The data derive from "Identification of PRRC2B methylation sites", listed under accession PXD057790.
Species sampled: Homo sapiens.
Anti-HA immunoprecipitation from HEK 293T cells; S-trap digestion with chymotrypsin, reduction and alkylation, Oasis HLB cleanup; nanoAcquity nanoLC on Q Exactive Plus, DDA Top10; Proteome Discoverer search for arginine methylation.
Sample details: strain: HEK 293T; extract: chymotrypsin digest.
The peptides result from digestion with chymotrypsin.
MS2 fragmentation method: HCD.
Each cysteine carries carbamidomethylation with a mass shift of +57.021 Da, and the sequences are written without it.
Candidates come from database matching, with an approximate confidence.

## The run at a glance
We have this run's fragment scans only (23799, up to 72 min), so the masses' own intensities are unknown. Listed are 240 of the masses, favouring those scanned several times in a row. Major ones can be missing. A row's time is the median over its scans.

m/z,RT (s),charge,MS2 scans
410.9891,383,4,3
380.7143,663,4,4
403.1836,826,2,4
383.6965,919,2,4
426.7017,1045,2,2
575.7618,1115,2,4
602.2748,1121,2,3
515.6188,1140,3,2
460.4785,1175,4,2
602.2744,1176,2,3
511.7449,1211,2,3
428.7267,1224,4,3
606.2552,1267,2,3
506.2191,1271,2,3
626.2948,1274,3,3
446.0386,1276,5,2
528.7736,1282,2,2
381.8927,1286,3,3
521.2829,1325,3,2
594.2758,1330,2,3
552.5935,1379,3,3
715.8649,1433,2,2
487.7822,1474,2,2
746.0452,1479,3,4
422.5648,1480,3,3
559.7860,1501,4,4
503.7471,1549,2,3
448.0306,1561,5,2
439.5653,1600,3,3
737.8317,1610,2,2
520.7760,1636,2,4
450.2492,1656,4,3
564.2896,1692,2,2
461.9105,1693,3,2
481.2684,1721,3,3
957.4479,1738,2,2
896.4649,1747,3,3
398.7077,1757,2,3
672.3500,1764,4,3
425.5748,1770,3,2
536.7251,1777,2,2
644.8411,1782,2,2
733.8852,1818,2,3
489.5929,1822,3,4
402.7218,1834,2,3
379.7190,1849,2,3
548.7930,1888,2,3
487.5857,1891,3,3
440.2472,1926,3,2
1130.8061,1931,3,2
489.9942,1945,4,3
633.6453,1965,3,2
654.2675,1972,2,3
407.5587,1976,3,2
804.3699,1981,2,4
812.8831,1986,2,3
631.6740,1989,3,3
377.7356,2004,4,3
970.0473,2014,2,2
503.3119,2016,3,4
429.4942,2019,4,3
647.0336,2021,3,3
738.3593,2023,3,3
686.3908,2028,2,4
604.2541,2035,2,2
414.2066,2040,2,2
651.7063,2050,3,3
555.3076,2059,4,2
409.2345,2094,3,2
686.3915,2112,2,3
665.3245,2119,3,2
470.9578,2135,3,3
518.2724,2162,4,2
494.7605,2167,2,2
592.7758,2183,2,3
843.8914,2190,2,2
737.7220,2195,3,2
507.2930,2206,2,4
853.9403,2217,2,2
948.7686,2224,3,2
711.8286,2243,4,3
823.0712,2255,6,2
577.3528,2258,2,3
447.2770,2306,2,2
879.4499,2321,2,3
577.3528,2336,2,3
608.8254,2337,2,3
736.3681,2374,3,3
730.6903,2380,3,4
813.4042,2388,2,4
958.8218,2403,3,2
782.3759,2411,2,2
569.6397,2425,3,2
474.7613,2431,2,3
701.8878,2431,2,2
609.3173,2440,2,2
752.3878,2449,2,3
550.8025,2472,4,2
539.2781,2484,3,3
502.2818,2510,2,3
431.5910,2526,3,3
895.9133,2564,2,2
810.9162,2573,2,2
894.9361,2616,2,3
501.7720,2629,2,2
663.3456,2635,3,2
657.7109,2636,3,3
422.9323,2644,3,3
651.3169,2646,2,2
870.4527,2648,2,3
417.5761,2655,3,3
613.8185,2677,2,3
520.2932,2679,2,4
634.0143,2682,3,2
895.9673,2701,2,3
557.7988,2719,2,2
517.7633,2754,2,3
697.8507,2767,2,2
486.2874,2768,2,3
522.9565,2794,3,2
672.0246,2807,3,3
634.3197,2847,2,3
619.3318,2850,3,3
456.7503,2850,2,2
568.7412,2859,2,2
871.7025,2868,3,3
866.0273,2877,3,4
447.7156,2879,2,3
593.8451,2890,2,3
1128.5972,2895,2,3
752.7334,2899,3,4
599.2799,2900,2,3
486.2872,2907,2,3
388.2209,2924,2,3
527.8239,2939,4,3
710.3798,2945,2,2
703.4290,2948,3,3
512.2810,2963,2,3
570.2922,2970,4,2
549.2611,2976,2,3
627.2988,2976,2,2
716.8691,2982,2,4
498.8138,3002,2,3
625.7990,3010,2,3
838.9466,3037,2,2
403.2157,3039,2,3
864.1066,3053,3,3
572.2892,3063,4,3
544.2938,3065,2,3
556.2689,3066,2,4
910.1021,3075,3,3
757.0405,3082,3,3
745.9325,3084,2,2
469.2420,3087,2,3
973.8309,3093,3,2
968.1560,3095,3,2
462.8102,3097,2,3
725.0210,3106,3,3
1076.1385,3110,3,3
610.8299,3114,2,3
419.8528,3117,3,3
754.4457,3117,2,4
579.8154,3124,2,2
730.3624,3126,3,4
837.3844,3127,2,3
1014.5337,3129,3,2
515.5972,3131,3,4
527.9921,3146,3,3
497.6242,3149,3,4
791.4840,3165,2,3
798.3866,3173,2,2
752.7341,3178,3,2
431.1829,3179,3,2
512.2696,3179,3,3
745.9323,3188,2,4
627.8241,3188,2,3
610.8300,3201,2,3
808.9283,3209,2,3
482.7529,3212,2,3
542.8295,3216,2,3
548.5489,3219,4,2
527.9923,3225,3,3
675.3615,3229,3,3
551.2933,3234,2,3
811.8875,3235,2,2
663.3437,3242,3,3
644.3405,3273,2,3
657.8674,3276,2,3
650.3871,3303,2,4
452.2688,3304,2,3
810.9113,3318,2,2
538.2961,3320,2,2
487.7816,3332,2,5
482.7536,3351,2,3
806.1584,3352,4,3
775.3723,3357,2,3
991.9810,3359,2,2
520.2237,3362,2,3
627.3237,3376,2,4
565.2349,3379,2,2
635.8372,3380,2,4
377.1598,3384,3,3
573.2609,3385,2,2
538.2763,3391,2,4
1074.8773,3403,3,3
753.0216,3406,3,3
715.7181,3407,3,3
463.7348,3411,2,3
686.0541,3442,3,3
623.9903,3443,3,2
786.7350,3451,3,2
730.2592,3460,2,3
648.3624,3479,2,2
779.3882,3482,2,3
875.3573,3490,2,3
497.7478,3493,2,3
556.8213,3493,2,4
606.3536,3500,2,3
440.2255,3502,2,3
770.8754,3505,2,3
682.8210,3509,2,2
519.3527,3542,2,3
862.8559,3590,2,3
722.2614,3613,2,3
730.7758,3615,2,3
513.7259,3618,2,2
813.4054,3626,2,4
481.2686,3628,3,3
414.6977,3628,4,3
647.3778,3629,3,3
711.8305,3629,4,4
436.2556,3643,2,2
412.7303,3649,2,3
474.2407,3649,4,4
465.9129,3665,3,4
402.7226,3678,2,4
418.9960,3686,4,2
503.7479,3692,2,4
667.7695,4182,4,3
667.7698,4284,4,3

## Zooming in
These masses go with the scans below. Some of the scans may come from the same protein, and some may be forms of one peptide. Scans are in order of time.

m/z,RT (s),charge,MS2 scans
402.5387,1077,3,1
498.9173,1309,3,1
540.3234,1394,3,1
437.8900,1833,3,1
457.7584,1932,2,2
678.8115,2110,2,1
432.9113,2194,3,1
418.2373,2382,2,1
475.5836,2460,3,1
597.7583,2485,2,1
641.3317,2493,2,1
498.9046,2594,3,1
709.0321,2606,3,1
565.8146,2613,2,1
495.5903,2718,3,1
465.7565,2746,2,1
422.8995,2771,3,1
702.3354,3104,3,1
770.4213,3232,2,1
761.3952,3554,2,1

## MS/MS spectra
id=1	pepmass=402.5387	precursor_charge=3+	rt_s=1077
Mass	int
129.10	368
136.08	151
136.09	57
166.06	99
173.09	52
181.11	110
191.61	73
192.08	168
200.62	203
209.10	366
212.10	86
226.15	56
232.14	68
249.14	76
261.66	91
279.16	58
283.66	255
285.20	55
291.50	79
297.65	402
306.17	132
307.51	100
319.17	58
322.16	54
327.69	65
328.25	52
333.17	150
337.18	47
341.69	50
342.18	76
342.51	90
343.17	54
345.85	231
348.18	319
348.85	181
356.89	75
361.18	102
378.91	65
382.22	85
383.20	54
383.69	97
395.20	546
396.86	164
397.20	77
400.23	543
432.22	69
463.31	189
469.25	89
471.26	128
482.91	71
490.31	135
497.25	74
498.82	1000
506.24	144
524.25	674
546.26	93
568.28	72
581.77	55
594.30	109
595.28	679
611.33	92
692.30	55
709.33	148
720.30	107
Fragment assignments: y3 = 395.20; y4 = 524.25; y5 = 595.28; y6 = 709.33; b2 = 285.20; b3 = 400.23; b3++ = 200.62; b4++ = 249.14; b5 = 611.33; b5++ = 306.17; b6++ = 341.69; y4-H2O = 506.24; y6-NH3 = 692.30; b3-H2O = 382.22; b3-NH3 = 383.20; b3-H2O++ = 191.61; b5-NH3 = 594.30; b5-NH3++ = 297.65; b6-NH3++ = 333.17; b7-H2O++ = 397.20; p-NH3+++ = 396.86; int(PN) = 212.10; int(EGR) = 343.17; immonium Y = 136.08
Best candidate: RKDPNAEGRY
Est. probability: 99%
Other possibilities: none found
Source protein: Activating signal cointegrator 1 complex subunit 1 (ASCC1, Q8N9N2)

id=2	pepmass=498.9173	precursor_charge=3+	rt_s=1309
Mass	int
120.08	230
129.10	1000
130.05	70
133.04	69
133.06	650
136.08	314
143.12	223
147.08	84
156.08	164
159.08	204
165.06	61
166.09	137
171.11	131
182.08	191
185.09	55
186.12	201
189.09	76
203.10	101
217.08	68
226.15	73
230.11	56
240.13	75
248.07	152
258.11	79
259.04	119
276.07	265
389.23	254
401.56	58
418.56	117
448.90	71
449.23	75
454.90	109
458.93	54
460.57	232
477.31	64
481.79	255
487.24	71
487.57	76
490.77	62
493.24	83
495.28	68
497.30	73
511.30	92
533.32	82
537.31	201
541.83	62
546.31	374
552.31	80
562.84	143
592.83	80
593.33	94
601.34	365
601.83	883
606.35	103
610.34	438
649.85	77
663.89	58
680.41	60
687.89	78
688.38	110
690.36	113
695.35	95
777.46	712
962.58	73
Fragment assignments: y1 = 182.08; y4 = 552.31; y5 = 680.41; y6 = 777.46; y6++ = 389.23; y8 = 962.58; y8++ = 481.79; y9++ = 546.31; y10++ = 610.34; y11++ = 690.36; y11+++ = 460.57; b2 = 276.07; y9-H2O++ = 537.31; y10-H2O++ = 601.34; y10-NH3++ = 601.83; a2 = 248.07; p-NH3+++ = 493.24; int(GK) = 186.12; int(KP) = 226.15; int(QE-CO) = 230.11; int(QE) = 258.11; immonium C(cam) = 133.04; immonium Y = 136.08
Best candidate: DCQEGKPKRTLY
Est. probability: 99%
Other possibilities: none found
Source protein: WD repeat-containing protein 82 (WDR82, Q6UXN9)

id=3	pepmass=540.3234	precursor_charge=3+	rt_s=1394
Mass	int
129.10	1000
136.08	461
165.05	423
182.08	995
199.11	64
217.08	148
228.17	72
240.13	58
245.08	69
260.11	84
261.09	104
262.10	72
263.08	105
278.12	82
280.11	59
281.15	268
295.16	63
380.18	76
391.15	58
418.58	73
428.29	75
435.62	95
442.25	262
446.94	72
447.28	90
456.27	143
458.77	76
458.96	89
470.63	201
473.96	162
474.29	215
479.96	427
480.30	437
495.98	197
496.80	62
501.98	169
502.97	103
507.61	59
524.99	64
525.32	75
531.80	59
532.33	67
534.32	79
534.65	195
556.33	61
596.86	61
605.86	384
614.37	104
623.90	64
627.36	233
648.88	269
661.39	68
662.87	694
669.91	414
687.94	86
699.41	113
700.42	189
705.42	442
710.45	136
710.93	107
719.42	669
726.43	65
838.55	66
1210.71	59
Fragment assignments: y1 = 182.08; y2 = 281.15; y11++ = 623.90; y12++ = 687.94; y12+++ = 458.96; y13+++ = 501.98; b2 = 245.08; b8++ = 456.27; b10++ = 556.33; b11 = 1210.71; b11++ = 605.86; b12++ = 669.91; b11-H2O++ = 596.86; b12-NH3++ = 661.39; b13-NH3++ = 710.93; a2 = 217.08; p-H2O+++ = 534.32; p-NH3+++ = 534.65; int(KVTV) = 428.29; immonium Y = 136.08
Best candidate: DEKKKGPKVTVKVY
Est. probability: 99%
Other possibilities: none found
Source protein: Peptidyl-prolyl cis-trans isomerase B (PPIB, P23284)

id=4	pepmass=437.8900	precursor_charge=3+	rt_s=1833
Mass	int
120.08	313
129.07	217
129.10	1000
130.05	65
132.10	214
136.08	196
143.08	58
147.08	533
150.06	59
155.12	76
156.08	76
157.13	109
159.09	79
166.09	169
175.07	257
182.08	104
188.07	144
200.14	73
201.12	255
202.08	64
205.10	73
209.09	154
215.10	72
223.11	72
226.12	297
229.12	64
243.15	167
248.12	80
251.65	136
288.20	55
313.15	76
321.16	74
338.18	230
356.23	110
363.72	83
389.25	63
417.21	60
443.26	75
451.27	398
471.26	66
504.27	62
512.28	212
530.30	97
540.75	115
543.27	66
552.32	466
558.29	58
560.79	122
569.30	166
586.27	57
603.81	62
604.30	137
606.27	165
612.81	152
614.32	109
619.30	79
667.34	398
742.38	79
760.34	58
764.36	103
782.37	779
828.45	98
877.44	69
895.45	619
Fragment assignments: y1 = 182.08; y2 = 338.18; y3 = 451.27; y4 = 552.32; y5 = 667.34; y6 = 782.37; y7 = 895.45; y8++ = 512.28; y9++ = 569.30; y10++ = 612.81; b2 = 175.07; b4 = 417.21; y2-NH3 = 321.16; y6-H2O = 764.36; y7-H2O = 877.44; y9-NH3++ = 560.79; y10-H2O++ = 603.81; y10-NH3++ = 604.30; a2 = 147.08; int(ID-CO) = 201.12; int(SN) = 202.08; int(ID) = 229.12; int(NK) = 243.15; int(NKI) = 356.23; int(SNKI) = 443.26; int(NKID) = 471.26; immonium Y = 136.08
Best candidate: SSNKIDDTIRY
Est. probability: 99%
Other possibilities: none found
Source protein: WD repeat-containing protein 82 (WDR82, Q6UXN9)

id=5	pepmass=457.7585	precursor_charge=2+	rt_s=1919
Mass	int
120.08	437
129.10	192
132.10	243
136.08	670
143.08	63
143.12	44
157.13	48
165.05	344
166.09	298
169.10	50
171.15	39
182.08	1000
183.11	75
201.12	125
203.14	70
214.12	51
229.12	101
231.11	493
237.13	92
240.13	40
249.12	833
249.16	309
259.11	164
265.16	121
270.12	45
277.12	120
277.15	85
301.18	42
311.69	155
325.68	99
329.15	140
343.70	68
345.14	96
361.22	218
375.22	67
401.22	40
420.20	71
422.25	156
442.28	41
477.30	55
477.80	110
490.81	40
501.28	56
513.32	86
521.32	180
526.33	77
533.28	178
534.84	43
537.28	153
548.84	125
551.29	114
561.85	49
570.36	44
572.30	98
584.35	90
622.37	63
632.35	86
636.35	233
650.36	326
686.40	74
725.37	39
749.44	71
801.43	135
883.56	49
Fragment assignments: y1 = 166.09; y2 = 265.16; y4 = 501.28; y6 = 686.40; y6++ = 343.70; y7 = 801.43; y7++ = 401.22; b2 = 229.12; b5 = 551.29; b6 = 650.36; b6++ = 325.68; b7 = 749.44; b7++ = 375.22; b5-H2O = 533.28; b6-H2O = 632.35; a2 = 201.12; a6 = 622.37; int(GKHV) = 422.25; immonium F = 120.08
Best candidate: LDGKHVVF
Est. probability: 99%
Other possibilities: none found
Source protein: Peptidyl-prolyl cis-trans isomerase B (PPIB, P23284) (or a close relative)

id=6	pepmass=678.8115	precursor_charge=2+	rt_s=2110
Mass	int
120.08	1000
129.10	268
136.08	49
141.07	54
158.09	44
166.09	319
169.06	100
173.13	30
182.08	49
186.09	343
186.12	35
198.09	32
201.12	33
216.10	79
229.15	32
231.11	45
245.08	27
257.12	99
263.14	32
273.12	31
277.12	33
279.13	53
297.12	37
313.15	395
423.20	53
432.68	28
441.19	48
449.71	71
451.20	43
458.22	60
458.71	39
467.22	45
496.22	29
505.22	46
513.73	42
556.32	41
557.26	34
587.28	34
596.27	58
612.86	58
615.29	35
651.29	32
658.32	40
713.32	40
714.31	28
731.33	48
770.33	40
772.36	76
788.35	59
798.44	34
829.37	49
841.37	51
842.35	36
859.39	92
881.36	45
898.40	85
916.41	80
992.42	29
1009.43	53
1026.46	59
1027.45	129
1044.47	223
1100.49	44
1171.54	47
Fragment assignments: y1 = 166.09; y2 = 313.15; y10 = 1100.49; y11 = 1171.54; b2 = 186.09; b3 = 257.12; b6 = 557.26; b6++ = 279.13; b7 = 658.32; b8 = 772.36; b9 = 829.37; b10 = 916.41; b10++ = 458.71; b11 = 1044.47; b12++ = 596.27; y3-H2O = 423.20; b2-NH3 = 169.06; b4-NH3 = 297.12; b10-H2O = 898.40; b10-H2O++ = 449.71; b11-H2O = 1026.46; b11-NH3 = 1027.45; b11-H2O++ = 513.73; a2 = 158.09; int(GK) = 186.12; int(TN-H2O) = 198.09; int(TN) = 216.10; int(TNG) = 273.12; immonium F = 120.08
Best candidate: ANAGKDTNGSQFF
Est. probability: 99%
Other possibilities: none found
Source protein: Peptidyl-prolyl cis-trans isomerase B (PPIB, P23284)

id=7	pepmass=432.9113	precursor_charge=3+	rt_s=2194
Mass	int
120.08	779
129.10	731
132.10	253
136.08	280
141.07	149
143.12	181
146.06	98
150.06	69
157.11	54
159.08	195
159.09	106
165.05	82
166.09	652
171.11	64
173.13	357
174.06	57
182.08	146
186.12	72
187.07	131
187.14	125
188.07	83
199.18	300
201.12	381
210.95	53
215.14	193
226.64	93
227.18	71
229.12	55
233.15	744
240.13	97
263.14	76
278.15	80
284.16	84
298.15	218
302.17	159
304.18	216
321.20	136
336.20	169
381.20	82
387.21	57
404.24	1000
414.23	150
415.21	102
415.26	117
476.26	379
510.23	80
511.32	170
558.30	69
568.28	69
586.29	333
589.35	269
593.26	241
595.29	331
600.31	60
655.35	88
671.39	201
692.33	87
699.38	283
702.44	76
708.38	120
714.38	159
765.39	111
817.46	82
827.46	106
Fragment assignments: y1 = 166.09; y2 = 263.14; y4 = 476.26; y5 = 589.35; y6 = 702.44; y7 = 817.46; b3 = 381.20; b5 = 595.29; b5++ = 298.15; b6 = 708.38; immonium F = 120.08
Best candidate: RHSVDLIGRPF
Est. probability: 99%
Other possibilities: none found
Source protein: tRNA (adenine(58)-N(1))-methyltransferase catalytic subunit TRMT61A (TRMT61A, Q96FX7)

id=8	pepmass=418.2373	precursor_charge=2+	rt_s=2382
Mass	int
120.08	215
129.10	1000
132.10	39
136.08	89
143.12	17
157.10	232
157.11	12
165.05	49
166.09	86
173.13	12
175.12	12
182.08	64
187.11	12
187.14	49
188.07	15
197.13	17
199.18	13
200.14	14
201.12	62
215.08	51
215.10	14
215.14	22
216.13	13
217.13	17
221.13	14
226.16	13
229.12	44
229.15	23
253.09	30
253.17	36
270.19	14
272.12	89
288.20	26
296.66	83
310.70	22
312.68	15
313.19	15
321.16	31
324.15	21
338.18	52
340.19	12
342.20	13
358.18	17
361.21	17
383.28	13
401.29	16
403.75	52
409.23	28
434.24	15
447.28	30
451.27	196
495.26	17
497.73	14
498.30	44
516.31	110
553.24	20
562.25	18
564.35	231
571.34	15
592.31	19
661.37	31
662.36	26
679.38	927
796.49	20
Fragment assignments: y1 = 182.08; y2 = 338.18; y3 = 451.27; y4 = 564.35; y5 = 679.38; b2 = 157.10; b3 = 272.12; y2-NH3 = 321.16; y3-NH3 = 434.24; y5-H2O = 661.37; y5-NH3 = 662.36; a2 = 129.10; p-H2O++ = 409.23; int(VD-CO) = 187.11; int(DL-CO) = 201.12; int(VD) = 215.10; int(DL) = 229.12; int(IR) = 270.19; int(DLI) = 342.20; int(LIR) = 383.28; int(DLIR) = 498.30; immonium Y = 136.08
Best candidate: GVDLIRY
Est. probability: 99%
Other possibilities: none found
Source protein: WD repeat-containing protein 82 (WDR82, Q6UXN9)

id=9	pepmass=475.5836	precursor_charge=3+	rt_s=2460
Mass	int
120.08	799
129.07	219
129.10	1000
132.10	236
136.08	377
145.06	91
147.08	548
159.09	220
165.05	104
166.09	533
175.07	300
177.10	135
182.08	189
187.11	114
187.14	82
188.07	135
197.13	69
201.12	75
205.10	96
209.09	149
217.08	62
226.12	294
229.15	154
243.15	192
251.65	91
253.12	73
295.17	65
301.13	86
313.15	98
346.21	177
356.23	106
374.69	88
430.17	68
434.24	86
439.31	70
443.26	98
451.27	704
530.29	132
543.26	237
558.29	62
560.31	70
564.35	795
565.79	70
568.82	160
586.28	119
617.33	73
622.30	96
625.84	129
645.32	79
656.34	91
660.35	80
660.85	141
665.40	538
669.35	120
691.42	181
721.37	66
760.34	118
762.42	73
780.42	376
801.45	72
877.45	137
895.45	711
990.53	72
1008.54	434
Relative to scan 4, this peptide measures about 113.08 Da heavier. The peaks in common include that scan's b2. Moved by the same mass: that scan's b4 to 530.29 (b5 here), y1 to 295.17 (y2 here), y2 to 451.27 (y3 here), y3 to 564.35 (y4 here), y4 to 665.40 (y5 here).
Fragment assignments: y1 = 132.10; y2 = 295.17; y3 = 451.27; y4 = 564.35; y5 = 665.40; y6 = 780.42; y7 = 895.45; y8 = 1008.54; y9++ = 568.82; y10++ = 625.84; y11++ = 669.35; b2 = 175.07; b5 = 530.29; b6 = 645.32; b7 = 760.34; b10++ = 565.79; y3-NH3 = 434.24; y6-H2O = 762.42; y7-H2O = 877.45; y8-H2O = 990.53; y9-NH3++ = 560.31; y10-NH3++ = 617.33; y11-H2O++ = 660.35; a2 = 147.08; int(DT) = 217.08; int(NK) = 243.15; int(NKI) = 356.23; immonium Y = 136.08
Best candidate: SSNKIDDTIRYL
Est. probability: 99%
Other possibilities: none found
Source protein: WD repeat-containing protein 82 (WDR82, Q6UXN9)

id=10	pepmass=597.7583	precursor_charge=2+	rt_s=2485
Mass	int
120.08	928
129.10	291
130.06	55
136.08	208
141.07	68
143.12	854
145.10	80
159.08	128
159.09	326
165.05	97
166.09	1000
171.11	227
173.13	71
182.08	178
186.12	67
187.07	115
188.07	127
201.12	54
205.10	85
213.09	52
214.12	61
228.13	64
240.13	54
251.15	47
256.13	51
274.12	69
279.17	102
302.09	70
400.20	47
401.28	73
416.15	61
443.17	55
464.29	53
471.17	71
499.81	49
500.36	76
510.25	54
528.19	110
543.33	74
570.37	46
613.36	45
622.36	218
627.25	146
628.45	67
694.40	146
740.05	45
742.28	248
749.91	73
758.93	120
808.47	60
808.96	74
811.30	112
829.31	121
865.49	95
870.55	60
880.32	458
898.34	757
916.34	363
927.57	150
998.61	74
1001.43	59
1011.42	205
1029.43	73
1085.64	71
Fragment assignments: y1 = 166.09; y2 = 279.17; b4 = 471.17; b5 = 528.19; b6 = 627.25; b7 = 742.28; b8 = 829.31; b9 = 916.34; b10 = 1029.43; b8-H2O = 811.30; b9-H2O = 898.34; b10-H2O = 1011.42; a4 = 443.17; a10 = 1001.43; int(SI-CO) = 173.13; int(SI) = 201.12; immonium F = 120.08
Best candidate: SMDHGVDSSIF
Est. probability: 99%
Other possibilities: none found
Source protein: Activating signal cointegrator 1 complex subunit 1 (ASCC1, Q8N9N2)

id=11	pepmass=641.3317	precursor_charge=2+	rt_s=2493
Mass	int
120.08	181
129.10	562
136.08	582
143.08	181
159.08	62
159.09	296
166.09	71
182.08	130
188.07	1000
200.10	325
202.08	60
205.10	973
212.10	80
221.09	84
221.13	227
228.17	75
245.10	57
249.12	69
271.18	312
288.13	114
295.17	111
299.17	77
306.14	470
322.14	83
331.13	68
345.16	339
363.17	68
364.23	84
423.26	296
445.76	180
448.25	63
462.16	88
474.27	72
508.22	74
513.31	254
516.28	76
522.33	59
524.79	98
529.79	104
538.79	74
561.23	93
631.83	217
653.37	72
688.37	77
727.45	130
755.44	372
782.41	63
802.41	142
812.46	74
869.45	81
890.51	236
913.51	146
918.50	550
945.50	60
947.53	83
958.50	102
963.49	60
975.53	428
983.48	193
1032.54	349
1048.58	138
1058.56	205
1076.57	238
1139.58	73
Fragment assignments: y1 = 182.08; y2 = 295.17; y3 = 423.26; y4 = 522.33; y5 = 653.37; y6 = 782.41; y7 = 869.45; y8 = 983.48; y10 = 1139.58; b2 = 143.08; b3 = 200.10; b4 = 299.17; a4 = 271.18; immonium Y = 136.08
Best candidate: AAGVNSEMVKLY
Est. probability: 99%
Other possibilities: none found
Source protein: WD repeat-containing protein 82 (WDR82, Q6UXN9)

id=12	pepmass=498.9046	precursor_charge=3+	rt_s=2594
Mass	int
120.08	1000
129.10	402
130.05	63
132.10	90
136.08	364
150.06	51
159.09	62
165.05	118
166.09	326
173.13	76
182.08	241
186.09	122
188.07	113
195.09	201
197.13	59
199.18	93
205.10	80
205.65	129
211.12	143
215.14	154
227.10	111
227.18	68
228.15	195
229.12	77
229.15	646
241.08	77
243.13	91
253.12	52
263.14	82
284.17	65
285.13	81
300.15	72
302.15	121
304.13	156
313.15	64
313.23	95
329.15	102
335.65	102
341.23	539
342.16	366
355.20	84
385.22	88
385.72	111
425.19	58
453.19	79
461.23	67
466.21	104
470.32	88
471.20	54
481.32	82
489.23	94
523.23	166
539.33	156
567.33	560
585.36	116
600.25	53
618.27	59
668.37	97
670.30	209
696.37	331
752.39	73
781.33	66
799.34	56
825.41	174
Fragment assignments: y1 = 182.08; y2 = 329.15; y3 = 466.21; y4 = 523.23; y5 = 670.30; y5++ = 335.65; y6 = 799.34; b2 = 228.15; b3 = 341.23; b5 = 567.33; b5++ = 284.17; b6 = 696.37; b7 = 825.41; y6-H2O = 781.33; b2-NH3 = 211.12; a3 = 313.23; a5 = 539.33; a6 = 668.37; int(GH) = 195.09; int(FG) = 205.10; int(PE) = 227.10; int(HF) = 285.13; int(FGH) = 342.16; int(EFGH) = 471.20; int(FGHF) = 489.23; immonium F = 120.08; immonium Y = 136.08
Best candidate: ARLPEEEFGHFY
Est. probability: 99%
Other possibilities: none found
Source protein: Protein flightless-1 homolog (FLII, Q13045)

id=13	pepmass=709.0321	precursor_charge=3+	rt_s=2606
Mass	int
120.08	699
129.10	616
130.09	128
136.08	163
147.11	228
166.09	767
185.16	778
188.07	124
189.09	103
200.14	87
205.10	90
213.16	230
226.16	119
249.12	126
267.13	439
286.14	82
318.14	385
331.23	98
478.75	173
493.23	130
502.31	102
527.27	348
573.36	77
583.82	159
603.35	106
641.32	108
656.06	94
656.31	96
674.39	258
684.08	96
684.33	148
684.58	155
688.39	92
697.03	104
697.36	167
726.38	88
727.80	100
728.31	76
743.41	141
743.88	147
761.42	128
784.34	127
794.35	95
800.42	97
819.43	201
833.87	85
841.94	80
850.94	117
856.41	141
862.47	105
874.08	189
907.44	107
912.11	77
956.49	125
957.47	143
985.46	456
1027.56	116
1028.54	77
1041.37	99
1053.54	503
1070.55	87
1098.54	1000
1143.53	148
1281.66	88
Fragment assignments: y1 = 166.09; y2 = 267.13; b2 = 200.14; b7 = 641.32; b9 = 856.41; b10 = 985.46; b10++ = 493.23; b11 = 1098.54; b14++ = 743.88; b15++ = 800.42; b16++ = 850.94; y2-H2O = 249.12; b3-H2O++ = 120.08; b16-H2O++ = 841.94; a11 = 1070.55; int(IPKY) = 502.31; int(PKYIT) = 603.35; int(PKYITA) = 674.39; immonium Y = 136.08
Best candidate: KAGPEGTSQEIPKYITASTF
Est. probability: 99%
Other possibilities: none found
Source protein: Ribonucleases P/MRP protein subunit POP1 (POP1, Q99575)

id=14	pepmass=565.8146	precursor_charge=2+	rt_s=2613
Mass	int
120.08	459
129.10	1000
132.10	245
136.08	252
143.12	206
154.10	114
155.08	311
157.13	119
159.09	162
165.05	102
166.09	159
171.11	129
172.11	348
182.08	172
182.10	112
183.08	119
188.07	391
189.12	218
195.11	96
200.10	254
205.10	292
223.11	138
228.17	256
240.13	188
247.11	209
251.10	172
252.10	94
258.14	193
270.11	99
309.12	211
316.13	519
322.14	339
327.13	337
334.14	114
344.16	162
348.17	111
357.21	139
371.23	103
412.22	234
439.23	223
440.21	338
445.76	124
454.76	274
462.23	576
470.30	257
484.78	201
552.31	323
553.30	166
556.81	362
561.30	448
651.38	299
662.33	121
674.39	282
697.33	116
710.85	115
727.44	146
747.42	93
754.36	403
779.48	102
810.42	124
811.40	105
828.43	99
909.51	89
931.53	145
Fragment assignments: y1 = 205.10; y2 = 334.14; y3 = 462.23; y4 = 561.30; y5 = 674.39; y8 = 931.53; b2 = 200.10; y2-H2O = 316.13; b2-H2O = 182.10; b2-NH3 = 183.08; b3-NH3 = 270.11; b4-NH3 = 327.13; b5-H2O = 439.23; b5-NH3 = 440.21; b6-H2O = 552.31; b6-NH3 = 553.30; b7-H2O = 651.38; b8-H2O = 779.48; b9-NH3 = 909.51; b9-H2O++ = 454.76; a2 = 172.11; p-H2O++ = 556.81; int(GL-CO) = 143.12; int(GL) = 171.11; int(VK) = 228.17; int(KE-H2O) = 240.13; int(KE) = 258.14; int(VKE) = 357.21; int(SGLI) = 371.23; int(IVKE) = 470.30; immonium W = 159.09
Best candidate: QASGLIVKEW
Est. probability: 99%
Other possibilities: none found
Source protein: Activating signal cointegrator 1 complex subunit 1 (ASCC1, Q8N9N2)

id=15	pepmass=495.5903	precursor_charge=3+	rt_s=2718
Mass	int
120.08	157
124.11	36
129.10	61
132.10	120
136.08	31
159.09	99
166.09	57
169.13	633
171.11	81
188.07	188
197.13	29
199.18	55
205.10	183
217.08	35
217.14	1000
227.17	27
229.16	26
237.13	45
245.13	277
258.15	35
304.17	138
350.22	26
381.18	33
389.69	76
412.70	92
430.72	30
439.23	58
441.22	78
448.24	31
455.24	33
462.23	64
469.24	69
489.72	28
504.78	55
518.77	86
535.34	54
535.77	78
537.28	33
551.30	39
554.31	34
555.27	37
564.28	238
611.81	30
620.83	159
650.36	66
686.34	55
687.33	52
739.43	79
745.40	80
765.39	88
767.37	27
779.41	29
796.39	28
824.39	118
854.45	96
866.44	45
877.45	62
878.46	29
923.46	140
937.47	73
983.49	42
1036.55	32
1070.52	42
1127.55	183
Fragment assignments: y1 = 205.10; y2 = 304.17; y3 = 441.22; y4 = 554.31; y6 = 739.43; y7 = 854.45; y8 = 983.49; y9 = 1070.52; y9++ = 535.77; y10 = 1127.55; y10++ = 564.28; y12++ = 686.34; b2 = 245.13; y10-H2O++ = 555.27; y11-H2O++ = 611.81; a2 = 217.14; int(IG) = 171.11; int(SE) = 217.08; int(HV) = 237.13; int(IGS) = 258.15; int(IHV) = 350.22; immonium W = 159.09
Best candidate: IMIGSEDGKIHVW
Est. probability: 99%
Other possibilities: none found
Source protein: WD repeat-containing protein 82 (WDR82, Q6UXN9)

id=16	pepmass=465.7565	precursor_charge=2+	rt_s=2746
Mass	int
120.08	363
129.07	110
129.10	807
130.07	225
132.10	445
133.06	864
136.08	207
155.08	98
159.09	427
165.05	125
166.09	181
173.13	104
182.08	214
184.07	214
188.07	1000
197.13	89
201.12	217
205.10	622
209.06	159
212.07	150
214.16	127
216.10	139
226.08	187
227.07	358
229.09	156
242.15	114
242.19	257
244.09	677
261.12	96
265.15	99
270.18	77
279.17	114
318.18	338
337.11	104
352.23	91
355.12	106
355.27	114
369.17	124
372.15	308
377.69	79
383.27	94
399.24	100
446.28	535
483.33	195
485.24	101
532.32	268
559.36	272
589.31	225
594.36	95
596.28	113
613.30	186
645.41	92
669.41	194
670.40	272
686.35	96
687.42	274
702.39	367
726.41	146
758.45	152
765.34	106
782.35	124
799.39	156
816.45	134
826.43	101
Fragment assignments: y1 = 205.10; y2 = 318.18; y3 = 446.28; y4 = 559.36; y5 = 687.42; b2 = 244.09; b3 = 372.15; b4 = 485.24; b6 = 726.41; b2-H2O = 226.08; b2-NH3 = 227.07; b3-NH3 = 355.12; a2 = 216.10; int(IKL) = 355.27; int(QIKL) = 483.33; immonium W = 159.09
Best candidate: DQQIKLW
Est. probability: 95%
Other possibilities: none found
Source protein: Histone RNA hairpin-binding protein (SLBP, Q14493)

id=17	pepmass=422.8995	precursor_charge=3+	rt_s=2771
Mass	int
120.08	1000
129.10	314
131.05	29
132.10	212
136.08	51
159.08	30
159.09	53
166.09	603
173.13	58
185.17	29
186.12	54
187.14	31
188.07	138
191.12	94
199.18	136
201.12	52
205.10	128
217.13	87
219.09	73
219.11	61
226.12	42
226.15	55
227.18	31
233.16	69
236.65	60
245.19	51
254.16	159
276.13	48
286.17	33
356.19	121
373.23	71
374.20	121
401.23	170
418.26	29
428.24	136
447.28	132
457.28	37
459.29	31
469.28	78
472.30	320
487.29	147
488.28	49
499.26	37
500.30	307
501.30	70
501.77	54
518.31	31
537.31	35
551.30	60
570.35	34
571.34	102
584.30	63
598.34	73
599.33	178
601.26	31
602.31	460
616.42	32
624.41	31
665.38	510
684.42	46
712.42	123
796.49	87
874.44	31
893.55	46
Fragment assignments: y1 = 166.09; y5 = 665.38; b2 = 186.12; b4 = 374.20; b5 = 487.29; b6 = 602.31; b8++ = 428.24; b9++ = 501.77; b10++ = 551.30; b4-H2O = 356.19; b5-H2O = 469.28; b6-H2O = 584.30; a5 = 459.29; int(GT) = 159.08; int(SL-CO) = 173.13; int(SL) = 201.12; int(PR) = 254.16; int(PRF) = 401.23; int(PRFV) = 500.30; immonium F = 120.08
Best candidate: KGTSLDPRFVF
Est. probability: 99%
Other possibilities: none found
Source protein: Protein flightless-1 homolog (FLII, Q13045)

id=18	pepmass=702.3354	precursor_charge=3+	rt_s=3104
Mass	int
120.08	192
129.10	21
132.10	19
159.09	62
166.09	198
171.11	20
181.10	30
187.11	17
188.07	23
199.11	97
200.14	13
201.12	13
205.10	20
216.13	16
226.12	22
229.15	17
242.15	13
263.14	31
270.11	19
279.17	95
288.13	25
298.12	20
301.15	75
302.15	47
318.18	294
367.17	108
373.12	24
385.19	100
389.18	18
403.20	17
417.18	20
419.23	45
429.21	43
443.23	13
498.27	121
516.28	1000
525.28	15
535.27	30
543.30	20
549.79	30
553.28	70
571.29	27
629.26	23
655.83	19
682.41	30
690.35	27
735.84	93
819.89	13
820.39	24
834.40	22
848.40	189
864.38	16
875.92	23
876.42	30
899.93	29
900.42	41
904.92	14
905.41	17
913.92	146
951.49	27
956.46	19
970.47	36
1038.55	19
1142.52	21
Fragment assignments: y1 = 166.09; y2 = 279.17; b6 = 682.41; b10++ = 549.79; b12++ = 655.83; b13++ = 735.84; b15++ = 819.89; b16++ = 848.40; b17++ = 913.92; b18++ = 970.47; b17-H2O++ = 904.92; b17-NH3++ = 905.41; int(PAG) = 226.12; int(PGD) = 270.11; int(PDC) = 373.12; int(PGDF) = 417.18; int(PGDFPD) = 629.26; immonium F = 120.08; b15++ isotope = 820.39
Best candidate: KRSPNVPGDFPDCPAGMLF
Est. probability: 99%
Other possibilities: none found
Source protein: Ribonucleases P/MRP protein subunit POP1 (POP1, Q99575)

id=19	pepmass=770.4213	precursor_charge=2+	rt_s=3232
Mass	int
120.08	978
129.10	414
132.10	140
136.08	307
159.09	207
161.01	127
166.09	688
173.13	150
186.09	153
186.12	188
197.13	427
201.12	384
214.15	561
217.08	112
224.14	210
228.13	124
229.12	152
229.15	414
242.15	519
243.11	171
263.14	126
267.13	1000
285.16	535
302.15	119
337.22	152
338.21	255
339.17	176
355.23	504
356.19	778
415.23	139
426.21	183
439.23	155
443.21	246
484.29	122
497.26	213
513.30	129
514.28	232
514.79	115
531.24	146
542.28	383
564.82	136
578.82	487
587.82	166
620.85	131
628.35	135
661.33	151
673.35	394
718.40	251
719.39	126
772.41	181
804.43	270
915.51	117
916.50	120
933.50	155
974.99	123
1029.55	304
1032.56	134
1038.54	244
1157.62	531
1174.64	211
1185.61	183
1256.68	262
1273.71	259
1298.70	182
Fragment assignments: y1 = 166.09; y2 = 267.13; y7 = 804.43; y9 = 1038.54; y10 = 1185.61; b2 = 242.15; b3 = 355.23; b10 = 1174.64; b10++ = 587.82; b11 = 1273.71; b2-H2O = 224.14; b3-H2O = 337.22; b3-NH3 = 338.21; b4-H2O = 484.29; b6-H2O = 718.40; b6-NH3 = 719.39; b8-NH3 = 915.51; b9-NH3 = 1029.55; b9-H2O++ = 514.79; b10-NH3 = 1157.62; b10-H2O++ = 578.82; b11-NH3 = 1256.68; b11-H2O++ = 628.35; a2 = 214.15; int(VT-CO) = 173.13; int(PV) = 197.13; int(VT) = 201.12; int(QV) = 228.13; int(NQ) = 243.11; immonium F = 120.08
Best candidate: QLLFPHPVNQVTF
Est. probability: 99%
Other possibilities: none found
Source protein: Elongator complex protein 1 (ELP1, O95163)

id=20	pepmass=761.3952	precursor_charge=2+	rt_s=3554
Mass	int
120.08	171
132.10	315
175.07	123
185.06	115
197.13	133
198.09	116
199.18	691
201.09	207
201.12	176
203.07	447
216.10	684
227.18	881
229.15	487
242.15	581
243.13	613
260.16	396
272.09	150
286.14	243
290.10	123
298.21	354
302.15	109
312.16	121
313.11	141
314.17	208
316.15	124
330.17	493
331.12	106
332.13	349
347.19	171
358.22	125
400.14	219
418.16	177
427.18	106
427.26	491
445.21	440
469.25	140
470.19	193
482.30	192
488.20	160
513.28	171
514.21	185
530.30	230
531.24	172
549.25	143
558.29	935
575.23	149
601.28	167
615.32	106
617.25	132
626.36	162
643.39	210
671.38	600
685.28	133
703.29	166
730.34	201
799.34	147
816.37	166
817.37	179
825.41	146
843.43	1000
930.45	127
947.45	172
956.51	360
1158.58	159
Fragment assignments: none made
Best candidate: no reliable match

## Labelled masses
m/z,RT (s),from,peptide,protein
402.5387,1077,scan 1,RKDPNAEGRY,ASCC1
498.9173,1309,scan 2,DCQEGKPKRTLY,WDR82
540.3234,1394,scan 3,DEKKKGPKVTVKVY,PPIB
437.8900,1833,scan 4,SSNKIDDTIRY,WDR82
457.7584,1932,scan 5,LDGKHVVF,PPIB (or a close relative)
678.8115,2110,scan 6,ANAGKDTNGSQFF,PPIB
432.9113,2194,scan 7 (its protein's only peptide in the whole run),RHSVDLIGRPF,TRMT61A (rests on one peptide)
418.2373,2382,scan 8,GVDLIRY,WDR82
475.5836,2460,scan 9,SSNKIDDTIRYL,WDR82
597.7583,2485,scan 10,SMDHGVDSSIF,ASCC1
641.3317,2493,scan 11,AAGVNSEMVKLY,WDR82
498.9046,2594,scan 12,ARLPEEEFGHFY,FLII
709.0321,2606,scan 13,KAGPEGTSQEIPKYITASTF,POP1
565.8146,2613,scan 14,QASGLIVKEW,ASCC1
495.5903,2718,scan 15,IMIGSEDGKIHVW,WDR82
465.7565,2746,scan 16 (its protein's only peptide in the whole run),DQQIKLW,SLBP (rests on one peptide)
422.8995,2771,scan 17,KGTSLDPRFVF,FLII
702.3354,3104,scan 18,KRSPNVPGDFPDCPAGMLF,POP1
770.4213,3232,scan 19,QLLFPHPVNQVTF,ELP1
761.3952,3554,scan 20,unknown,-

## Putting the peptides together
- Scans 1, 10 and 14: 3 peptides of Activating signal cointegrator 1 complex subunit 1 (ASCC1, Q8N9N2). These scans cover residues 190-200, 290-299 and 314-323 of its 400 residues.
- Scans 2, 4, 8, 9, 11 and 15: 6 peptides of WD repeat-containing protein 82 (WDR82, Q6UXN9). These scans cover residues 49-60, 65-71, 81-92, 163-174 and 254-266 of its 313 residues.
- Scans 3, 5 and 6: 3 peptides of Peptidyl-prolyl cis-trans isomerase B (PPIB, P23284). These scans cover residues 34-47, 141-153 and 162-169 of its 216 residues. 1 of the peptides could also come from a close relative.
- Scans 12 and 17: 2 peptides of Protein flightless-1 homolog (FLII, Q13045). These scans cover residues 638-648 and 918-929 of its 1269 residues.
- Scans 13 and 18: 2 peptides of Ribonucleases P/MRP protein subunit POP1 (POP1, Q99575). These scans cover residues 88-107 and 654-672 of its 1024 residues.